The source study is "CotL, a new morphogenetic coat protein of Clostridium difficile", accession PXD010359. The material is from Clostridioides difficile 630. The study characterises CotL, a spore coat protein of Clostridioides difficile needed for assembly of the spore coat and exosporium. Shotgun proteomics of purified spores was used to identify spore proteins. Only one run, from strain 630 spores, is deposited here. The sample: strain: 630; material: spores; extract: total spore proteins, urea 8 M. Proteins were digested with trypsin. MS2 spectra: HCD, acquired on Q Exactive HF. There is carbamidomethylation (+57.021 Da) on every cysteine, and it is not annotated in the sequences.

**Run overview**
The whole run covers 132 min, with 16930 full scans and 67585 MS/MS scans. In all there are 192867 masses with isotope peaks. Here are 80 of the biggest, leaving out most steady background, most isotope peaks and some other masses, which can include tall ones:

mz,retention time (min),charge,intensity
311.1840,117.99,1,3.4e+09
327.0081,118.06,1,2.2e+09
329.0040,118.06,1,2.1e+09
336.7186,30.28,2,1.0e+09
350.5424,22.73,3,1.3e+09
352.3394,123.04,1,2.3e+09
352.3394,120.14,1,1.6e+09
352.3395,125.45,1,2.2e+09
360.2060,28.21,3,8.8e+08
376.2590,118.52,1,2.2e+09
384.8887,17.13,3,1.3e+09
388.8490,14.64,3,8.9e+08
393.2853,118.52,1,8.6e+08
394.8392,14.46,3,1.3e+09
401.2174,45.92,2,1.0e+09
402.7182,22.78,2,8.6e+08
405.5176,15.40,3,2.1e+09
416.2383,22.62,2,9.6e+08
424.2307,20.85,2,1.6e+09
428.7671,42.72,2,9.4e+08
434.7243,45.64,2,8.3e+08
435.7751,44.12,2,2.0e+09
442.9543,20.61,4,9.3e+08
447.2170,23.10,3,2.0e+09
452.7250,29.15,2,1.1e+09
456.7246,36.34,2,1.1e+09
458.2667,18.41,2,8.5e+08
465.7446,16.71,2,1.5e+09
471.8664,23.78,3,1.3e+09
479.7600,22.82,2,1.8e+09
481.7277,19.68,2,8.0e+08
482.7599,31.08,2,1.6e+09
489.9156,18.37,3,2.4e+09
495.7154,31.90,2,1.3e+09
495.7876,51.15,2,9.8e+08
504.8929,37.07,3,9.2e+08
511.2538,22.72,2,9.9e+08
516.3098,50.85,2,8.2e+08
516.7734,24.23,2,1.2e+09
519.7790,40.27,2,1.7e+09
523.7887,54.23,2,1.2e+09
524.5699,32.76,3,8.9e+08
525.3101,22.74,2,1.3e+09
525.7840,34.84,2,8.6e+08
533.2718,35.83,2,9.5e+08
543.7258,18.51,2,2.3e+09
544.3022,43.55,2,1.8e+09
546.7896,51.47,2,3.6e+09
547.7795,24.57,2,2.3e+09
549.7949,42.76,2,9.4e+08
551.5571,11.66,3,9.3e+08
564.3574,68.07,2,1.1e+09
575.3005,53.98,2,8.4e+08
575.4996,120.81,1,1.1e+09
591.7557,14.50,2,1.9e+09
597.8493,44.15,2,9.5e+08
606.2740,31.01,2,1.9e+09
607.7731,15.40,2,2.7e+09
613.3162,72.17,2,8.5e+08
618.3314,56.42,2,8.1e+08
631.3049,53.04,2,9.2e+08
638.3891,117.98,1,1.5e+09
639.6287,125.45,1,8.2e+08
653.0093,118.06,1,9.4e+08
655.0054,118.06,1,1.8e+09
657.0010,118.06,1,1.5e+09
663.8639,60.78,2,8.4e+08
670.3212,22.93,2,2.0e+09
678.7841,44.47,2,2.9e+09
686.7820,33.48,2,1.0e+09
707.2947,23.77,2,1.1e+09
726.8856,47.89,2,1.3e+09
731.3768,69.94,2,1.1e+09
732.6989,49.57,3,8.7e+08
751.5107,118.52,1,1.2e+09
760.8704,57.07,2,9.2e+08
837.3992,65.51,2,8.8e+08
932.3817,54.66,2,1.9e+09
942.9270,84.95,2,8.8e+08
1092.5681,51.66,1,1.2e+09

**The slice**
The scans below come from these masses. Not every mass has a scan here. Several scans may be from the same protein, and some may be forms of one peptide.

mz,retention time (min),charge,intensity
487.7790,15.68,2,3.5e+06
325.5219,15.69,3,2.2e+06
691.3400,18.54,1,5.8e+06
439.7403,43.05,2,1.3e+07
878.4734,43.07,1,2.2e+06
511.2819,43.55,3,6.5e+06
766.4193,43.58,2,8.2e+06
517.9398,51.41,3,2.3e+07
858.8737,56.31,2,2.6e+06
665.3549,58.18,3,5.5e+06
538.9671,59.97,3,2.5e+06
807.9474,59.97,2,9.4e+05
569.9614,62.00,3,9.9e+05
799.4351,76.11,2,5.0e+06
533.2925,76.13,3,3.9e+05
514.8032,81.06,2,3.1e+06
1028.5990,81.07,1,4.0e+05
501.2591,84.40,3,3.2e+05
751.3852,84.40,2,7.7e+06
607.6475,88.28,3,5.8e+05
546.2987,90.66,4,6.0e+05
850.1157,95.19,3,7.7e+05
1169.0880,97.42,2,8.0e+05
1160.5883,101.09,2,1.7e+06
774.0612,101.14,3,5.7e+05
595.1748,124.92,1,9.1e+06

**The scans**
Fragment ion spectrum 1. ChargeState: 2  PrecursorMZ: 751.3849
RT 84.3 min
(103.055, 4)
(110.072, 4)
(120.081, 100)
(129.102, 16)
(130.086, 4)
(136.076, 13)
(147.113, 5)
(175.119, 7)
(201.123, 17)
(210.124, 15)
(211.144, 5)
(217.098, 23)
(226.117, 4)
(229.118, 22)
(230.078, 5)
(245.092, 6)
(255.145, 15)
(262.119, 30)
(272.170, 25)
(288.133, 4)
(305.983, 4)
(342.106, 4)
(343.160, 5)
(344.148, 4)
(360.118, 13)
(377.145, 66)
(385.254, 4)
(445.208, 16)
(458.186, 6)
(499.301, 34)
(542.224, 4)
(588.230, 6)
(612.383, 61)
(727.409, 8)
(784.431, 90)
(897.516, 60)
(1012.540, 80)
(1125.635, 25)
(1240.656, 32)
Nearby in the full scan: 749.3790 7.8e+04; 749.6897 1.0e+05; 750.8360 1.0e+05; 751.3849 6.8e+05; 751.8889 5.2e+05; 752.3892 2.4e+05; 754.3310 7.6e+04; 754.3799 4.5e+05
Possible peptides:
- FNDLDLGDIGGLPR | near certain
Ion assignments: {"y_1+ +R": 175.119, "y_2+ +P": 272.170, "y_3+ +L": 385.254, "y_5+ +GG": 499.301, "y_6+ +I": 612.383, "y_7+ +D": 727.409, "y_8+ +G": 784.431, "y_9+ +L": 897.516, "y_10+ +D": 1012.540, "y_11+ +L": 1125.635, "y_12+ +D": 1240.656, "b_2+ +FN": 262.119, "b_3+ +D": 377.145, "y_2-NH3+": 255.145, "b_2-NH3+": 245.092, "b_3-NH3+": 360.118, "b_5-NH3+": 588.230, "DL-CO internal": 201.123, "LP internal": 211.144, "DL internal": 229.118, "ND internal": 230.078, "NDL internal": 343.160, "DLD internal": 344.148, "NDLD internal": 458.186, "imm. F": 120.081}

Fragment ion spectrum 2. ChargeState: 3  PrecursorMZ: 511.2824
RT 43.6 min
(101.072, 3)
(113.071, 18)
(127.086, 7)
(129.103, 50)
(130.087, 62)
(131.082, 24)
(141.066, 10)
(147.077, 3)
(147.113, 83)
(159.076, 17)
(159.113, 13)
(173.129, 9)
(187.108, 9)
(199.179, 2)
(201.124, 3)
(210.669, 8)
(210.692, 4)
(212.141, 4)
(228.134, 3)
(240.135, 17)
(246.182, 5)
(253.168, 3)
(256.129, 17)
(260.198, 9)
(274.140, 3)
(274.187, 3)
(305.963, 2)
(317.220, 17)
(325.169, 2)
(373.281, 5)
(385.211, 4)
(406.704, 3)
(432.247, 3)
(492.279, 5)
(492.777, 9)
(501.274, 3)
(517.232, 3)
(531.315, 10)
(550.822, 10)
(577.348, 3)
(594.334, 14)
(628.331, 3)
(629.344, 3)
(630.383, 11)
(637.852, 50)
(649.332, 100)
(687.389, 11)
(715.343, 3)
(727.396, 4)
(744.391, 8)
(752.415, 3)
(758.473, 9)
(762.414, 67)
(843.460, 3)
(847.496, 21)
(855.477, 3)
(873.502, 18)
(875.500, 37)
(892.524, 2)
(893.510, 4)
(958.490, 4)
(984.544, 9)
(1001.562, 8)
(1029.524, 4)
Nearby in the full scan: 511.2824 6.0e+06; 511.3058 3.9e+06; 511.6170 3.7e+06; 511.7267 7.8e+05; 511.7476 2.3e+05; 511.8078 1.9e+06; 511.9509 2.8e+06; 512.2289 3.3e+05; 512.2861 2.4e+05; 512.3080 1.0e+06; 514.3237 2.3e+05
Possible peptides:
- GTVSSVQDKVVDAVK | near certain
Ion assignments: {"y_1+ +K": 147.113, "y_2+ +V": 246.182, "y_3+ +A": 317.220, "y_3++": 159.113, "y_4+ +D": 432.247, "y_5+ +V": 531.315, "y_6+ +V": 630.383, "y_7+ +K": 758.473, "y_8+ +D": 873.502, "y_9+ +Q": 1001.562, "y_10++ +V": 550.822, "y_11++ +S": 594.334, "y_12++ +S": 637.852, "y_13++ +V": 687.389, "b_2+ +GT": 159.076, "b_10++": 501.274, "y_1-H2O+": 129.103, "y_1-NH3+": 130.087, "y_9-NH3+": 984.544, "y_9-H2O++": 492.279, "y_9-NH3++": 492.777, "y_12-NH3++": 629.344, "b_2-H2O+": 141.066, "b_3-H2O+": 240.135, "a_2+": 131.082, "TV-CO internal": 173.129, "VS internal": 187.108, "TV internal": 201.124, "VQ internal": 228.134, "VSS-H2O internal": 256.129, "VSS internal": 274.140, "VVDA internal": 385.211, "imm. Q": 101.072}

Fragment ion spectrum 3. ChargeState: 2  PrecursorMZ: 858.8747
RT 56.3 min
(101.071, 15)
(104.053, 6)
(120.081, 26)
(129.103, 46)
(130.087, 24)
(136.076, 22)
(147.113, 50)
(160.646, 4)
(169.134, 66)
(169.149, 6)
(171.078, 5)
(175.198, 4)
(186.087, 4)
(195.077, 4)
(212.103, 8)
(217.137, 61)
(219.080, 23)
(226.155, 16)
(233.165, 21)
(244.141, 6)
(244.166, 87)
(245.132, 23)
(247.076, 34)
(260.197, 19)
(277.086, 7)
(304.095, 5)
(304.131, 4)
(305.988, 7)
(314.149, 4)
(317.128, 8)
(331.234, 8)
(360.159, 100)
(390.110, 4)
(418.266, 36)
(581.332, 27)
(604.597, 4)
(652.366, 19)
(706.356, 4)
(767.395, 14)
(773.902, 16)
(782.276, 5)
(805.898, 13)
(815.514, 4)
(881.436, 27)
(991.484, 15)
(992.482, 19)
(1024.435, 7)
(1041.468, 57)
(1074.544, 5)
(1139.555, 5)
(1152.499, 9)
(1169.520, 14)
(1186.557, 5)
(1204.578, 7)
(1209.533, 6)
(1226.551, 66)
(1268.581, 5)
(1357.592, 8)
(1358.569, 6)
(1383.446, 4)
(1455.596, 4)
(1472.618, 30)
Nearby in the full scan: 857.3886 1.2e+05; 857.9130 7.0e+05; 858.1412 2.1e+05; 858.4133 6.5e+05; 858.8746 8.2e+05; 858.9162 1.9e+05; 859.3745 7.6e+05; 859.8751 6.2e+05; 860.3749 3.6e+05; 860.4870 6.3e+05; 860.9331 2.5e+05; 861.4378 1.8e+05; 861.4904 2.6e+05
Possible peptides:
- LMDMGQCNDAYSAIK | near certain
Ion assignments: {"y_1+ +K": 147.113, "y_2+ +I": 260.197, "y_3+ +A": 331.234, "y_4+ +S": 418.266, "y_5+ +Y": 581.332, "y_6+ +A": 652.366, "y_7+ +D": 767.395, "y_8+ +N": 881.436, "y_9+ +C": 1041.468, "y_10+ +Q": 1169.520, "y_11+ +G": 1226.551, "y_12+ +M": 1357.592, "y_13+ +D": 1472.618, "b_2+ +LM": 245.132, "b_3+ +D": 360.159, "y_1-H2O+": 129.103, "y_1-NH3+": 130.087, "y_9-NH3+": 1024.435, "y_10-NH3+": 1152.499, "y_13-NH3+": 1455.596, "a_2+": 217.137, "GQ internal": 186.087, "MD-CO internal": 219.080, "MD internal": 247.076, "DMG internal": 304.095, "MGQ internal": 317.128, "CND internal": 390.110, "imm. Q": 101.071, "imm. M": 104.053, "imm. Y": 136.076}

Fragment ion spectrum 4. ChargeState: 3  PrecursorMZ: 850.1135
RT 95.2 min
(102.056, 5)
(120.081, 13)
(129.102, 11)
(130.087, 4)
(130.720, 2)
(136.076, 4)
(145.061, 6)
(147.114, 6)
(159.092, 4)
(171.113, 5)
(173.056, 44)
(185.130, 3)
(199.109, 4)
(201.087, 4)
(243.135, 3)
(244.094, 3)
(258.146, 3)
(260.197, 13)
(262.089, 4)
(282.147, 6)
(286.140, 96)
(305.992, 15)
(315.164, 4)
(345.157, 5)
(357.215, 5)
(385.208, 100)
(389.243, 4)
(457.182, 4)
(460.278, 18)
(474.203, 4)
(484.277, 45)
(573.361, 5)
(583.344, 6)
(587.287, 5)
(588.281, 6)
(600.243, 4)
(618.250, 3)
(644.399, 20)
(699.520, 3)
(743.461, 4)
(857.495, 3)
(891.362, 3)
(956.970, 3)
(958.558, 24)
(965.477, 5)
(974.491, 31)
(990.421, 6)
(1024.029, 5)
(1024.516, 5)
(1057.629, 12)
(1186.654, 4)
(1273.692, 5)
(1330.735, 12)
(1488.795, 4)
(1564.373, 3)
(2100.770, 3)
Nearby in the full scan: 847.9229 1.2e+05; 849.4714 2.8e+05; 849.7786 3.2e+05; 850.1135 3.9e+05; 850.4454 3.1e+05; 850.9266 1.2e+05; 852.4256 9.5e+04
Possible peptides: unknown

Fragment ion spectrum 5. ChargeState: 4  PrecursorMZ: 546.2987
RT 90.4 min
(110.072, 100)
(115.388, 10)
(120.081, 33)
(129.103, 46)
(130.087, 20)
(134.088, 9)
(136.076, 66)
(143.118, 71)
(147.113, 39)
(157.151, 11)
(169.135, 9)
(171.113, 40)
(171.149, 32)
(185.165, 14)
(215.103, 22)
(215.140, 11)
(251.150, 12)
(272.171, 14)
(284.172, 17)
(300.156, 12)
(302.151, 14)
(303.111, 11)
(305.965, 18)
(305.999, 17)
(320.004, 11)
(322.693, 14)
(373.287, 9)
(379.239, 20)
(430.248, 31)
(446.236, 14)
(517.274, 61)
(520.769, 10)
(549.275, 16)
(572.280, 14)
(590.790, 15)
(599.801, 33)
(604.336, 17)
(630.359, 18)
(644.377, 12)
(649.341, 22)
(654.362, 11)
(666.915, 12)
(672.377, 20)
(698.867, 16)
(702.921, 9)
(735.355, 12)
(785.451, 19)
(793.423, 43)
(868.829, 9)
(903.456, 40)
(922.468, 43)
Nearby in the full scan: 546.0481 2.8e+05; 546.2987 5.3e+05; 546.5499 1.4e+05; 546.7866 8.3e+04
Possible peptides:
- IEKGPFIVVTGHDLYDLHK selected as M+1 | near certain
Ion assignments: {"y_1+ +K": 147.113, "y_2+ +H": 284.172, "y_7+": 903.456, "y_8++ +H": 520.769, "y_9++ +G": 549.275, "y_10++ +T": 599.801, "y_11++ +V": 649.341, "y_12++ +V": 698.867, "b_6+": 672.377, "b_7+ +I": 785.451, "y_1-H2O+": 129.103, "y_1-NH3+": 130.087, "y_10-H2O++": 590.790, "b_6-H2O+": 654.362, "a_2+": 215.140, "a_6+": 644.377, "LH internal": 251.150, "GPF internal": 302.151, "KGPF internal": 430.248, "imm. H": 110.072, "imm. F": 120.081, "imm. Y": 136.076}

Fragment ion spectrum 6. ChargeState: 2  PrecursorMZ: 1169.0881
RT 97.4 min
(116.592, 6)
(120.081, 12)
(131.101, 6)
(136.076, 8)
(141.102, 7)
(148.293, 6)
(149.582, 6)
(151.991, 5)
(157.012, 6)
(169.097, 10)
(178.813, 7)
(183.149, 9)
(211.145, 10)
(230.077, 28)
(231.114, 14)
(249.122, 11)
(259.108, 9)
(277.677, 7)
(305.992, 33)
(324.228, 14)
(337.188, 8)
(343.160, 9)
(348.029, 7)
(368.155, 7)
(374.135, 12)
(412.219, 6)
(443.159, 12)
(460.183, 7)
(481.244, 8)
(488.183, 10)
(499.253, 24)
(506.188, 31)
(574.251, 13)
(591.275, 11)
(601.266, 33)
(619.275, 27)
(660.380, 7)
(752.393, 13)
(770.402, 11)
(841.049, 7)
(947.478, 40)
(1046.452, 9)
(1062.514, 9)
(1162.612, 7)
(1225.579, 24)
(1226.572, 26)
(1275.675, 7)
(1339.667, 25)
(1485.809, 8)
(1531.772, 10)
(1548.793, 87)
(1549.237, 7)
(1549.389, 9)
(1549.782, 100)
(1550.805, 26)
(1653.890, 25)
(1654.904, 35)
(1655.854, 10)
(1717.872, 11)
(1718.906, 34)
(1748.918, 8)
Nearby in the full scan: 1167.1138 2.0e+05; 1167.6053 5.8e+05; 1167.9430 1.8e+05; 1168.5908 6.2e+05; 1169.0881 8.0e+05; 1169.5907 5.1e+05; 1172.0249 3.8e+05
Possible peptides:
- EFDNIPAPILFTTNCLM(+15.99)PVK selected as M+1 | likely
Ion assignments: {"y_10+": 1226.572, "y_11+ +L": 1339.667, "y_13+ +PI": 1549.782, "y_15+ +PA": 1717.872, "b_4+": 506.188, "b_5+ +I": 619.275, "y_9-NH3+": 1062.514, "y_13-H2O+": 1531.772, "y_15-CH4SO+": 1653.890, "b_2-H2O+": 259.108, "b_3-H2O+": 374.135, "b_4-H2O+": 488.183, "b_5-H2O+": 601.266, "a_2+": 249.122, "a_5+": 591.275, "PIL internal": 324.228, "DNI internal": 343.160, "imm. F": 120.081, "y_15-CH4SO+ isotope": 1654.904}

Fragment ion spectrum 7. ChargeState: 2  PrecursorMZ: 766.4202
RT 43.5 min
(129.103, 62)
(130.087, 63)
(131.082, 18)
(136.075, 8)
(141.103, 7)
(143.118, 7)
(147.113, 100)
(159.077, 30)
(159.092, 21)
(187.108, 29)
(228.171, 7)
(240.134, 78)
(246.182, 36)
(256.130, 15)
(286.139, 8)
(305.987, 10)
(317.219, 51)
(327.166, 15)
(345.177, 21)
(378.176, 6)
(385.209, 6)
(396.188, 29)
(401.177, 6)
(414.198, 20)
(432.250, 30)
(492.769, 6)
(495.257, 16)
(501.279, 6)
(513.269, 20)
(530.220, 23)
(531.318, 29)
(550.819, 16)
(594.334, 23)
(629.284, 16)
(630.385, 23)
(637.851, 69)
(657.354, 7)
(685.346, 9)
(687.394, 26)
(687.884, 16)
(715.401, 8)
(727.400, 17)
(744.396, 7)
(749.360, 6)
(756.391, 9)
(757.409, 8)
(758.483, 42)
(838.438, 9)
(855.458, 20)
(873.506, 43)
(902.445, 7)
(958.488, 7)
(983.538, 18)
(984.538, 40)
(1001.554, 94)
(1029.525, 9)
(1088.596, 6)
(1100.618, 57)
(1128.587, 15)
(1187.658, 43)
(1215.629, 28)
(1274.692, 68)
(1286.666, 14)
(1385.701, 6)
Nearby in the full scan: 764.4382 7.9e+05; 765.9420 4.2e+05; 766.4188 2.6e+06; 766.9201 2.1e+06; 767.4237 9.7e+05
The same neutral mass as scan 2, in a different charge state and at about the same time. Recurring here: that scan's y_6+, y_7+, y_8+, y_9+, y_10++, y_11++, y_12++ and y_13++.
Possible peptides:
- GTVSSVQDKVVDAVK | near certain
Ion assignments: {"y_1+ +K": 147.113, "y_2+ +V": 246.182, "y_3+ +A": 317.219, "y_4+ +D": 432.250, "y_5+ +V": 531.318, "y_6+ +V": 630.385, "y_7+ +K": 758.483, "y_8+ +D": 873.506, "y_9+ +Q": 1001.554, "y_9++": 501.279, "y_10+ +V": 1100.618, "y_10++": 550.819, "y_11+ +S": 1187.658, "y_11++": 594.334, "y_12+ +S": 1274.692, "y_12++": 637.851, "y_13++ +V": 687.394, "b_2+ +GT": 159.077, "b_4+ +VS": 345.177, "b_9+": 902.445, "b_12+ +VVD": 1215.629, "b_13+ +A": 1286.666, "b_14+ +V": 1385.701, "y_1-H2O+": 129.103, "y_1-NH3+": 130.087, "y_2-H2O+": 228.171, "y_9-H2O+": 983.538, "y_9-NH3+": 984.538, "y_9-NH3++": 492.769, "b_3-H2O+": 240.134, "b_4-H2O+": 327.166, "b_5-H2O+": 414.198, "b_6-H2O+": 513.269, "a_2+": 131.082, "p-H2O++": 757.409, "VS internal": 187.108, "VDA internal": 286.139, "VVDA internal": 385.209}

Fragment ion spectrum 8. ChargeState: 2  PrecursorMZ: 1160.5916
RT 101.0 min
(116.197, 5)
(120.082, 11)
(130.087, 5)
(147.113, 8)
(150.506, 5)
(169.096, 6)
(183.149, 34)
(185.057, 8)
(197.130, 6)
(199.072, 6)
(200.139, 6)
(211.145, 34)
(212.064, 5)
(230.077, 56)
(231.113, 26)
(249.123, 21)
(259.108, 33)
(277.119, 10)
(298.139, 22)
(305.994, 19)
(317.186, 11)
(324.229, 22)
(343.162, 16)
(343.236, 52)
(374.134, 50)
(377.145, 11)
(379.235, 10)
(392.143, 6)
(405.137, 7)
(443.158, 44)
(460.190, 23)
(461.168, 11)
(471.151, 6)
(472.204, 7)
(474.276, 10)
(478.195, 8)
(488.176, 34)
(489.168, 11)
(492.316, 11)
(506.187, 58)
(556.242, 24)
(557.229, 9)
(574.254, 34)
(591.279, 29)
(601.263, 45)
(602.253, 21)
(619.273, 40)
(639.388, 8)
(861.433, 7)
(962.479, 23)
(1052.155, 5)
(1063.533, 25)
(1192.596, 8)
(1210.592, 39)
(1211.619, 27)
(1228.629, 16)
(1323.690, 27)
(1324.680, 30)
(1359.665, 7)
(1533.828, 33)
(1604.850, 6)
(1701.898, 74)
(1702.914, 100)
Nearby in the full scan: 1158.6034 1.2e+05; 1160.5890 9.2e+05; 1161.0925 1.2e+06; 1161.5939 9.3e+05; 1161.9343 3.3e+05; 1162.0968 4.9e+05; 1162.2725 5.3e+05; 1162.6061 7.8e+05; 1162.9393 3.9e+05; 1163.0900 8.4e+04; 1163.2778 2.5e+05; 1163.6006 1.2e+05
Possible peptides:
- EFDNIPAPILFTTNCLMPVK | near certain
Ion assignments: {"y_1+ +K": 147.113, "y_3+ +PV": 343.236, "y_4+ +M": 474.276, "y_7+ +NCL": 861.433, "y_8+ +T": 962.479, "y_9+ +T": 1063.533, "y_10+ +F": 1210.592, "y_11+ +L": 1323.690, "y_13+ +PI": 1533.828, "y_14+ +A": 1604.850, "y_15+ +P": 1701.898, "b_2+ +EF": 277.119, "b_3+ +D": 392.143, "b_4+ +N": 506.187, "b_5+ +I": 619.273, "y_1-NH3+": 130.087, "y_10-H2O+": 1192.596, "b_2-H2O+": 259.108, "b_3-H2O+": 374.134, "b_4-H2O+": 488.176, "b_4-NH3+": 489.168, "b_5-H2O+": 601.263, "b_5-NH3+": 602.253, "a_2+": 249.123, "a_4+": 478.195, "a_5+": 591.279, "PA internal": 169.096, "IP-CO internal": 183.149, "PV internal": 197.130, "IP internal": 211.145, "DN internal": 230.077, "PIL internal": 324.229, "DNI internal": 343.162, "FDN internal": 377.145, "IPAP internal": 379.235, "PAPIL internal": 492.316, "PAPILF internal": 639.388, "imm. F": 120.082, "y_15+ isotope": 1702.914}

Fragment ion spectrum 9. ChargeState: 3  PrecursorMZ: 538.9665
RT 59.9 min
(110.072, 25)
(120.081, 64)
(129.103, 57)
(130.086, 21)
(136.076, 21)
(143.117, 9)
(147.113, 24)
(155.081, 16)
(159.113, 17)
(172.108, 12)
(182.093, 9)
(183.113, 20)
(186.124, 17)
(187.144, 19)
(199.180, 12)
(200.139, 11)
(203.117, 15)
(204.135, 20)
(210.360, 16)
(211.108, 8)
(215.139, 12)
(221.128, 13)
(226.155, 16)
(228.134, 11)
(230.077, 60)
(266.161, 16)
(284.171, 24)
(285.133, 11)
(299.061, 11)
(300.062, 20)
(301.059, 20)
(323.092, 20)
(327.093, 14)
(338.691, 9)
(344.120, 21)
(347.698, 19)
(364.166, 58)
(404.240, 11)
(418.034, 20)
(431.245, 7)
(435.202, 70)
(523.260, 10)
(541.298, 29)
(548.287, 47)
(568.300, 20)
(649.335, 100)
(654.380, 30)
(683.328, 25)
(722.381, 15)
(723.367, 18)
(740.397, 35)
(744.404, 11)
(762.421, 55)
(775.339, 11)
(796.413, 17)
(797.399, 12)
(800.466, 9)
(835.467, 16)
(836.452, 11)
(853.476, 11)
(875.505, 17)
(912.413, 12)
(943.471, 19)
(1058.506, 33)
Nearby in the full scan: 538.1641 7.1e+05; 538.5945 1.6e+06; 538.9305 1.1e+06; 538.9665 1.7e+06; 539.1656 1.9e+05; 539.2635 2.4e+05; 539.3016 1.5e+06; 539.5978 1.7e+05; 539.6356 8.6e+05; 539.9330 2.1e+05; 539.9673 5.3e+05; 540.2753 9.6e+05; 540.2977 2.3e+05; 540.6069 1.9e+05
Possible peptides:
- QAPKDTVILTLACGK | near certain
Ion assignments: {"y_1+ +K": 147.113, "y_2+ +G": 204.135, "y_3+ +C": 364.166, "y_4+ +A": 435.202, "y_5+ +L": 548.287, "y_6+ +T": 649.335, "y_7+ +L": 762.421, "y_8+ +I": 875.505, "b_7+": 740.397, "b_8+ +I": 853.476, "y_1-H2O+": 129.103, "y_1-NH3+": 130.086, "y_2-H2O+": 186.124, "y_7-H2O+": 744.404, "b_2-H2O+": 182.093, "b_7-H2O+": 722.381, "b_7-NH3+": 723.367, "b_8-H2O+": 835.467, "b_8-NH3+": 836.452, "a_2+": 172.108, "PKDTV internal": 541.298, "PKDTVI internal": 654.380}
Another precursor seems to contribute: INDNVDFLDHFHK, 3+, precursor 538.60. Ions: b_2+ 228.134, y_2+ 284.171, y_4+ 568.300, y_5+ 683.328, y_6+ 796.413, y_8+ 1058.506

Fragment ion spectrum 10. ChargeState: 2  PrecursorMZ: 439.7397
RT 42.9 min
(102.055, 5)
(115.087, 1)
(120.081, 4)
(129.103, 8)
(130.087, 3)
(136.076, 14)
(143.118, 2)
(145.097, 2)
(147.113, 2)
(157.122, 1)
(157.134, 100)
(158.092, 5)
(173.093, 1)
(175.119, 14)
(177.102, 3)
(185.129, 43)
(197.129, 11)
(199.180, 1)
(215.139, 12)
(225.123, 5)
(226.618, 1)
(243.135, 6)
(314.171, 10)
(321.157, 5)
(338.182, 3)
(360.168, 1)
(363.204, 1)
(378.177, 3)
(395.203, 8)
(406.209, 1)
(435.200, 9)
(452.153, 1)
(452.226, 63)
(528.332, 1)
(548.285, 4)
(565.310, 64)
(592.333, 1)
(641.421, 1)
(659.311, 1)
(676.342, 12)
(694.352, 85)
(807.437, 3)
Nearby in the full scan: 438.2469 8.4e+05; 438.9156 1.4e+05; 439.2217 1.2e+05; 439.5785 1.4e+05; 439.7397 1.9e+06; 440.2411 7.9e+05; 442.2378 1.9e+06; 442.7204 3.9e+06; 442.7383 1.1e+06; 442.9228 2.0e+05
Possible peptides:
- ALELGGYR | near certain
Ion assignments: {"y_1+ +R": 175.119, "y_2+ +Y": 338.182, "y_3+ +G": 395.203, "y_4+ +G": 452.226, "y_4++": 226.618, "y_5+ +L": 565.310, "y_6+ +E": 694.352, "y_7+ +L": 807.437, "b_2+ +AL": 185.129, "b_3+ +E": 314.171, "y_1-NH3+": 158.092, "y_2-NH3+": 321.157, "y_3-NH3+": 378.177, "y_4-NH3+": 435.200, "y_5-NH3+": 548.285, "y_6-H2O+": 676.342, "a_2+": 157.134, "LE-CO internal": 215.139, "LE-H2O internal": 225.123, "LE internal": 243.135, "imm. E": 102.055, "imm. Y": 136.076}

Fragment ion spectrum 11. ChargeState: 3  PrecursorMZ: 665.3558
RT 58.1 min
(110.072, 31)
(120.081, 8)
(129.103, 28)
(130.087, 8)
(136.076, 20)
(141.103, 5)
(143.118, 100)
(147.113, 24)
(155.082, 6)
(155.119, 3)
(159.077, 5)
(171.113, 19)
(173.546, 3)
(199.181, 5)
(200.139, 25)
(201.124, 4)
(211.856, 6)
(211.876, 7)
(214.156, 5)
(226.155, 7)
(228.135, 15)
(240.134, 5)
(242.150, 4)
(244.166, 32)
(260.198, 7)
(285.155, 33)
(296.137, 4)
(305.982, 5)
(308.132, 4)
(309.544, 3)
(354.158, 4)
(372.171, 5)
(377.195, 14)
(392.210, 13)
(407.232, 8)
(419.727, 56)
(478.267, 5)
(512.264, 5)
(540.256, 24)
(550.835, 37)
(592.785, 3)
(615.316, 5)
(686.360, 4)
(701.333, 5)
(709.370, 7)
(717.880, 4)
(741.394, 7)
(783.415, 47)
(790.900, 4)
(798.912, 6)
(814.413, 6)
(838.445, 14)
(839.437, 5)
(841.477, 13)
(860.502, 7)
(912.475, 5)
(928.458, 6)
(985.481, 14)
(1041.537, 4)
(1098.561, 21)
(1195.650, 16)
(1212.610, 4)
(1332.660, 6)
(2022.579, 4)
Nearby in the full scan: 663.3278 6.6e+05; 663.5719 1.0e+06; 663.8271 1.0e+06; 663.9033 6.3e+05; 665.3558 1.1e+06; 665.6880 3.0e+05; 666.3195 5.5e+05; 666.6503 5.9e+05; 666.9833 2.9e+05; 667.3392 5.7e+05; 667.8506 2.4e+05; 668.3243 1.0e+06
Possible peptides:
- GINIYTHGELLPAHAYPK | near certain
Ion assignments: {"y_1+ +K": 147.113, "y_2+ +P": 244.166, "y_3+ +Y": 407.232, "y_4+ +A": 478.267, "y_5+ +H": 615.316, "y_6+ +A": 686.360, "y_7+ +P": 783.415, "y_7++": 392.210, "y_11+": 1195.650, "y_14++ +YTH": 798.912, "y_16++ +NI": 912.475, "b_2+ +GI": 171.113, "b_3+ +N": 285.155, "b_9+": 985.481, "b_10+ +L": 1098.561, "y_1-H2O+": 129.103, "y_1-NH3+": 130.087, "y_2-H2O+": 226.155, "a_2+": 143.118, "IN-CO internal": 200.139, "IN internal": 228.135, "THG internal": 296.137, "PAHA internal": 377.195, "PAHAY internal": 540.256, "imm. H": 110.072, "imm. Y": 136.076}

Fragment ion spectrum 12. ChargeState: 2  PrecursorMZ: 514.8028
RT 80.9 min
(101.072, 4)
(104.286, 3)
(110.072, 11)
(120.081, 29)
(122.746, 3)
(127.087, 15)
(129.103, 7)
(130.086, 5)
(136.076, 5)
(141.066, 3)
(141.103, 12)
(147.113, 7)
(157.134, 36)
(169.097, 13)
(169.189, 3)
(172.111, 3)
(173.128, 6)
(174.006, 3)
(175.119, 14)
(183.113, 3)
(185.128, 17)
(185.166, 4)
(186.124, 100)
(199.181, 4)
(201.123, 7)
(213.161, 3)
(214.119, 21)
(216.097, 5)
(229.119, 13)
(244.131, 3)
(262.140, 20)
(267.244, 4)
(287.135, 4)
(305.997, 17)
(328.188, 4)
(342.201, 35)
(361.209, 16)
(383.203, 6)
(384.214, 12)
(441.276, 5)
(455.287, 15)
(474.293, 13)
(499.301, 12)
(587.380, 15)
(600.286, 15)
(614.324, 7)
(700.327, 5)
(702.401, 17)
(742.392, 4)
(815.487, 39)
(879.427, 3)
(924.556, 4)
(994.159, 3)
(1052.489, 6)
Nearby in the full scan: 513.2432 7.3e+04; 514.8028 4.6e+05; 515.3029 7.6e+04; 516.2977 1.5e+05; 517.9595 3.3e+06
Possible peptides:
- NVLDILVDK | near certain
Ion assignments: {"y_1+ +K": 147.113, "y_2+ +D": 262.140, "y_3+ +V": 361.209, "y_4+ +L": 474.293, "y_5+ +I": 587.380, "y_6+ +D": 702.401, "y_7+ +L": 815.487, "b_2+ +NV": 214.119, "y_1-H2O+": 129.103, "y_1-NH3+": 130.086, "y_2-H2O+": 244.131, "a_2+": 186.124, "VL-CO internal": 185.166, "LD-CO internal": 201.123, "VL internal": 213.161, "LD internal": 229.119, "VLD internal": 328.188, "LDI internal": 342.201, "LDIL internal": 455.287}

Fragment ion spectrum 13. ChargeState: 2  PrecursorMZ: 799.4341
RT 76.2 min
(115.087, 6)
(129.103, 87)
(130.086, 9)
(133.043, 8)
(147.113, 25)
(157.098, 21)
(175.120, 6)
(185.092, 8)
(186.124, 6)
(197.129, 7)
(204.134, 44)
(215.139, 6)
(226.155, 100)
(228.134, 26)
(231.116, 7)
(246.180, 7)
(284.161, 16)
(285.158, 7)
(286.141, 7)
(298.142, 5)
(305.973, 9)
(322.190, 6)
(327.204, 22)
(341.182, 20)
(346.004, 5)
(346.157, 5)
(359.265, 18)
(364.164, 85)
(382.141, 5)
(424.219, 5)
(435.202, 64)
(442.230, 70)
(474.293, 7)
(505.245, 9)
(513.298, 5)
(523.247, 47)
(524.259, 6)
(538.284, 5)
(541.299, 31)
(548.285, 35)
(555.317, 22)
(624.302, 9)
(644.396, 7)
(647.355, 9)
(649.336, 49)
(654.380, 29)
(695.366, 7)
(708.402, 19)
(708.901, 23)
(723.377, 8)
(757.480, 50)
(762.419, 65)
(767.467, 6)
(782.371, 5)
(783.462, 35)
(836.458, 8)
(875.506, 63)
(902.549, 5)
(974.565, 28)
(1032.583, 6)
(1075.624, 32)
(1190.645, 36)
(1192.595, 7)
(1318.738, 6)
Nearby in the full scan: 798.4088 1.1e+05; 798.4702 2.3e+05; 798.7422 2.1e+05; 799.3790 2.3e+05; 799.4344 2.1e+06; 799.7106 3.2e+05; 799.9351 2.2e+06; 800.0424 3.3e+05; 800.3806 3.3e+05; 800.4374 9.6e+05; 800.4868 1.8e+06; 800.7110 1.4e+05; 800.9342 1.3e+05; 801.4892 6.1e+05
Compared with scan 9, the neutral mass is about 17.02 Da lighter. Recurring here: scan 9's y_1+, y_2+, y_3+, y_4+, y_5+, y_6+, y_7+ and y_8+. Shifted by that mass: that scan's b_7+ to 723.377, b_8+ to 836.458.
Possible peptides:
- (-17.03)-QAPKDTVILTLACGK | near certain
Ion assignments: {"y_1+ +K": 147.113, "y_2+ +G": 204.134, "y_3+ +C": 364.164, "y_4+ +A": 435.202, "y_5+ +L": 548.285, "y_6+ +T": 649.336, "y_7+ +L": 762.419, "y_8+ +I": 875.506, "y_9+ +V": 974.565, "y_10+ +T": 1075.624, "y_11+ +D": 1190.645, "y_12+ +K": 1318.738, "y_13++ +P": 708.402, "b_5+": 523.247, "b_6+ +T": 624.302, "b_7+ +V": 723.377, "b_8+ +I": 836.458, "y_1-H2O+": 129.103, "y_1-NH3+": 130.086, "y_2-H2O+": 186.124, "y_3-H2O+": 346.157, "b_5-H2O+": 505.245, "b_10-H2O+": 1032.583, "LT-H2O internal": 197.129, "LT internal": 215.139, "PK internal": 226.155, "PKD internal": 341.182, "PKDT internal": 442.230, "PKDTV internal": 541.299, "PKDTVI internal": 654.380, "imm. C(cam)": 133.043, "y_13++ isotope": 708.901}

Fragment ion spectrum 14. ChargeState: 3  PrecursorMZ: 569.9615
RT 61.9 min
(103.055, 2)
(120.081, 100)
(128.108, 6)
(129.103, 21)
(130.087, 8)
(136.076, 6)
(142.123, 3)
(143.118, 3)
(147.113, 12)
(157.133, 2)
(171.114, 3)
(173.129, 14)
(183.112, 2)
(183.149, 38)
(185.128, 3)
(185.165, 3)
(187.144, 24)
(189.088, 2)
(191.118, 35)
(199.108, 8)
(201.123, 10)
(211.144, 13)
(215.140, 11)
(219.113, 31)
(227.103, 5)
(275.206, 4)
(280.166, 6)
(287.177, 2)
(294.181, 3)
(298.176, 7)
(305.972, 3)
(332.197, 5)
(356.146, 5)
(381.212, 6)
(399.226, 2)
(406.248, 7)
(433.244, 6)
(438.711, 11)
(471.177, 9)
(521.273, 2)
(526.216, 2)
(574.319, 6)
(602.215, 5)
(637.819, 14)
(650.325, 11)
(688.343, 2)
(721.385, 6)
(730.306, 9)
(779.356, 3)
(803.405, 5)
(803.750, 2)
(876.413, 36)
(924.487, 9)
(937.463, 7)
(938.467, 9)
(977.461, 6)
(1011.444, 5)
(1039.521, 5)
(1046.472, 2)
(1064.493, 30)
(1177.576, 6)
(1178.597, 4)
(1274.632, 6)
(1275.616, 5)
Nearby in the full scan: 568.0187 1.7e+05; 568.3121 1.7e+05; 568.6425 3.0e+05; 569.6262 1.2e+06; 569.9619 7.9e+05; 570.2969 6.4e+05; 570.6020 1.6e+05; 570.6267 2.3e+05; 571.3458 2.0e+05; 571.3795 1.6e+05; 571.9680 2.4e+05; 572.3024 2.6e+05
Possible peptides:
- FALTPISTPEEDMKK selected as M+1 | near certain
Ion assignments: {"y_1+ +K": 147.113, "y_2+ +K": 275.206, "y_3+ +M": 406.248, "y_4+ +D": 521.273, "y_6+ +EE": 779.356, "y_7+ +P": 876.413, "y_7++": 438.711, "y_8+ +T": 977.461, "y_9+ +S": 1064.493, "y_10+ +I": 1177.576, "y_11+ +P": 1274.632, "y_11++": 637.819, "y_12++ +T": 688.343, "b_2+ +FA": 219.113, "b_3+ +L": 332.197, "b_4+ +T": 433.244, "y_1-H2O+": 129.103, "y_1-NH3+": 130.087, "a_2+": 191.118, "AL-CO internal": 157.133, "TP-CO internal": 171.114, "IS-CO internal": 173.129, "IS-H2O internal": 183.112, "PI-CO internal": 183.149, "AL internal": 185.128, "LT-CO internal": 187.144, "ST internal": 189.088, "TP internal": 199.108, "IS internal": 201.123, "PI internal": 211.144, "LT internal": 215.140, "PE internal": 227.103, "PIS-H2O internal": 280.166, "PIS internal": 298.176, "PEE internal": 356.146, "TPIS internal": 399.226, "PEEDM internal": 602.215, "PEEDMK internal": 730.306, "imm. F": 120.081}

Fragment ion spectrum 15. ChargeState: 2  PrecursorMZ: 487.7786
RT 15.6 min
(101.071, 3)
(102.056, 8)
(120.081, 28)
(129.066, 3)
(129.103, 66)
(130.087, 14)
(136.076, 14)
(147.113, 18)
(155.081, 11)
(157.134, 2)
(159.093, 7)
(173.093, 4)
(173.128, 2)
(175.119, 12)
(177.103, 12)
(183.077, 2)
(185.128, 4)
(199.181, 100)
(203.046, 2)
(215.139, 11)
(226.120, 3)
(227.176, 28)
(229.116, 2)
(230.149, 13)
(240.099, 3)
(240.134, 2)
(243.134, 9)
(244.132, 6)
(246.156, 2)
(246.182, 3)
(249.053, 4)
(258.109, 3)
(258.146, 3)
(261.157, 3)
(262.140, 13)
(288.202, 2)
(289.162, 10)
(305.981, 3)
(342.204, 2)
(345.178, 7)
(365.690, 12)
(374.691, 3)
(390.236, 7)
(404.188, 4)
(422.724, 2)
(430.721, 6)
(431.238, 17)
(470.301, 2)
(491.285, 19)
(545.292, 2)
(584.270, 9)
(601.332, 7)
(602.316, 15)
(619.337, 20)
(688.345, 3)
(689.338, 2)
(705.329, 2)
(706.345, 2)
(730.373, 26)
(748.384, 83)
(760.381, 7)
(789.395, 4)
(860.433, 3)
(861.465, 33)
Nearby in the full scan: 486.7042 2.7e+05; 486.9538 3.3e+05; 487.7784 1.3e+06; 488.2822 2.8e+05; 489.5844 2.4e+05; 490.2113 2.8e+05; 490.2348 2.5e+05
Possible peptides:
- LLEQTKDK | near certain
Ion assignments: {"y_1+ +K": 147.113, "y_2+ +D": 262.140, "y_3+ +K": 390.236, "y_4+ +T": 491.285, "y_5+ +Q": 619.337, "y_6+ +E": 748.384, "y_6++": 374.691, "y_7+ +L": 861.465, "y_7++": 431.238, "b_2+ +LL": 227.176, "y_1-H2O+": 129.103, "y_1-NH3+": 130.087, "y_2-H2O+": 244.132, "y_5-H2O+": 601.332, "y_5-NH3+": 602.316, "y_6-H2O+": 730.373, "y_6-H2O++": 365.690, "y_7-NH3++": 422.724, "a_2+": 199.181, "LE-CO internal": 215.139, "TK internal": 230.149, "EQ-H2O internal": 240.099, "LE internal": 243.134, "EQ internal": 258.109, "TKD internal": 345.178, "imm. Q": 101.071, "imm. E": 102.056}

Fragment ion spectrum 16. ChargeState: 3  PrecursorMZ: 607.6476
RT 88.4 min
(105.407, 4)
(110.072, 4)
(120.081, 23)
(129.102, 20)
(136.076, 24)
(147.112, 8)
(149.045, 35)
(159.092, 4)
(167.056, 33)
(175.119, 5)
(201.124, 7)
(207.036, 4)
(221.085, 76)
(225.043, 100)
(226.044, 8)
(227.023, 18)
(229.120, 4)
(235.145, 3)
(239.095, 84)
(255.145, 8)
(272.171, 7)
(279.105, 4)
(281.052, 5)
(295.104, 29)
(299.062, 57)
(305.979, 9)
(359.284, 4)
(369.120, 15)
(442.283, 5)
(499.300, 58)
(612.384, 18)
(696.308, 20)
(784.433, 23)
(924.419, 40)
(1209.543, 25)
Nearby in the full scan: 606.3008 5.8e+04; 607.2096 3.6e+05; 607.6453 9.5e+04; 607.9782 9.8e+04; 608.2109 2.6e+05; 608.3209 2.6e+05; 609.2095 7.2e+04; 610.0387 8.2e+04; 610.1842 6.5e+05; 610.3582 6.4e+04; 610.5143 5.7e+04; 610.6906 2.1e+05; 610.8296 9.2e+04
Relative to scan 1, this peptide measures about 319.17 Da heavier. The peaks in common include that scan's y_1+, y_2+, y_5+, y_6+ and y_8+. Moved by the same mass: that scan's b_3+ to 696.308 (b_5+ here).
Possible peptides:
- YRFNDLDLGDIGGLPR | near certain
Ion assignments: {"y_1+ +R": 175.119, "y_2+ +P": 272.171, "y_4+ +GL": 442.283, "y_5+ +G": 499.300, "y_6+ +I": 612.384, "y_8+ +GD": 784.433, "b_5+": 696.308, "b_7+ +LD": 924.419, "b_10+ +LGD": 1209.543, "y_2-NH3+": 255.145, "imm. F": 120.081, "imm. Y": 136.076}

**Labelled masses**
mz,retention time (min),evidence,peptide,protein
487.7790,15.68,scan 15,LLEQTKDK,hcp
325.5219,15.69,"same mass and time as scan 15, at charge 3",LLEQTKDK,hcp
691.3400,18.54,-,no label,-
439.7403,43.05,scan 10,ALELGGYR,hcp
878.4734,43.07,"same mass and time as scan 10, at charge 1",ALELGGYR,hcp
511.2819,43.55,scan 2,GTVSSVQDKVVDAVK,hcp
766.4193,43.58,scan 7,GTVSSVQDKVVDAVK,hcp
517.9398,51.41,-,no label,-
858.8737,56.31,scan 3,LMDMGQCNDAYSAIK,hcp
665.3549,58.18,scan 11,GINIYTHGELLPAHAYPK,hcp
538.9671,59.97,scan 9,QAPKDTVILTLACGK,hcp
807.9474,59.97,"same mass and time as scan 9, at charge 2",QAPKDTVILTLACGK,hcp
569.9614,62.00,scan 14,FALTPISTPEEDMKK selected as M+1,hcp
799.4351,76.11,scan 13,(-17.03)-QAPKDTVILTLACGK,hcp
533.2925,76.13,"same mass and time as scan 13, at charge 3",(-17.03)-QAPKDTVILTLACGK,hcp
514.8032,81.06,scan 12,NVLDILVDK,hcp
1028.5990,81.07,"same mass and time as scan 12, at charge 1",NVLDILVDK,hcp
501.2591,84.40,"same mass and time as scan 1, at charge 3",FNDLDLGDIGGLPR,hcp
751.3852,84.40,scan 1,FNDLDLGDIGGLPR,hcp
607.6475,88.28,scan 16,YRFNDLDLGDIGGLPR,hcp
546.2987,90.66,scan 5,IEKGPFIVVTGHDLYDLHK selected as M+1,hcp
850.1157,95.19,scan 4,no label,-
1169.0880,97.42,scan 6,EFDNIPAPILFTTNCLM(+15.99)PVK selected as M+1 (uncertain),"hcp, if the peptide is right"
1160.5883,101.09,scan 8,EFDNIPAPILFTTNCLMPVK,hcp
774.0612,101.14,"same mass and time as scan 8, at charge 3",EFDNIPAPILFTTNCLMPVK,hcp
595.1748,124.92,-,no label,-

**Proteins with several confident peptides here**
- Scans 1, 2, 3, 5, 7, 8, 9, 10, 11, 12, 13, 14, 15 and 16: 12 peptides of Hydroxylamine reductase (hcp, Q185V5). These scans cover residues 213-257, 278-297, 331-338, 359-373, 402-447 and 504-527 of its 530 residues. Scan 6 may belong here too.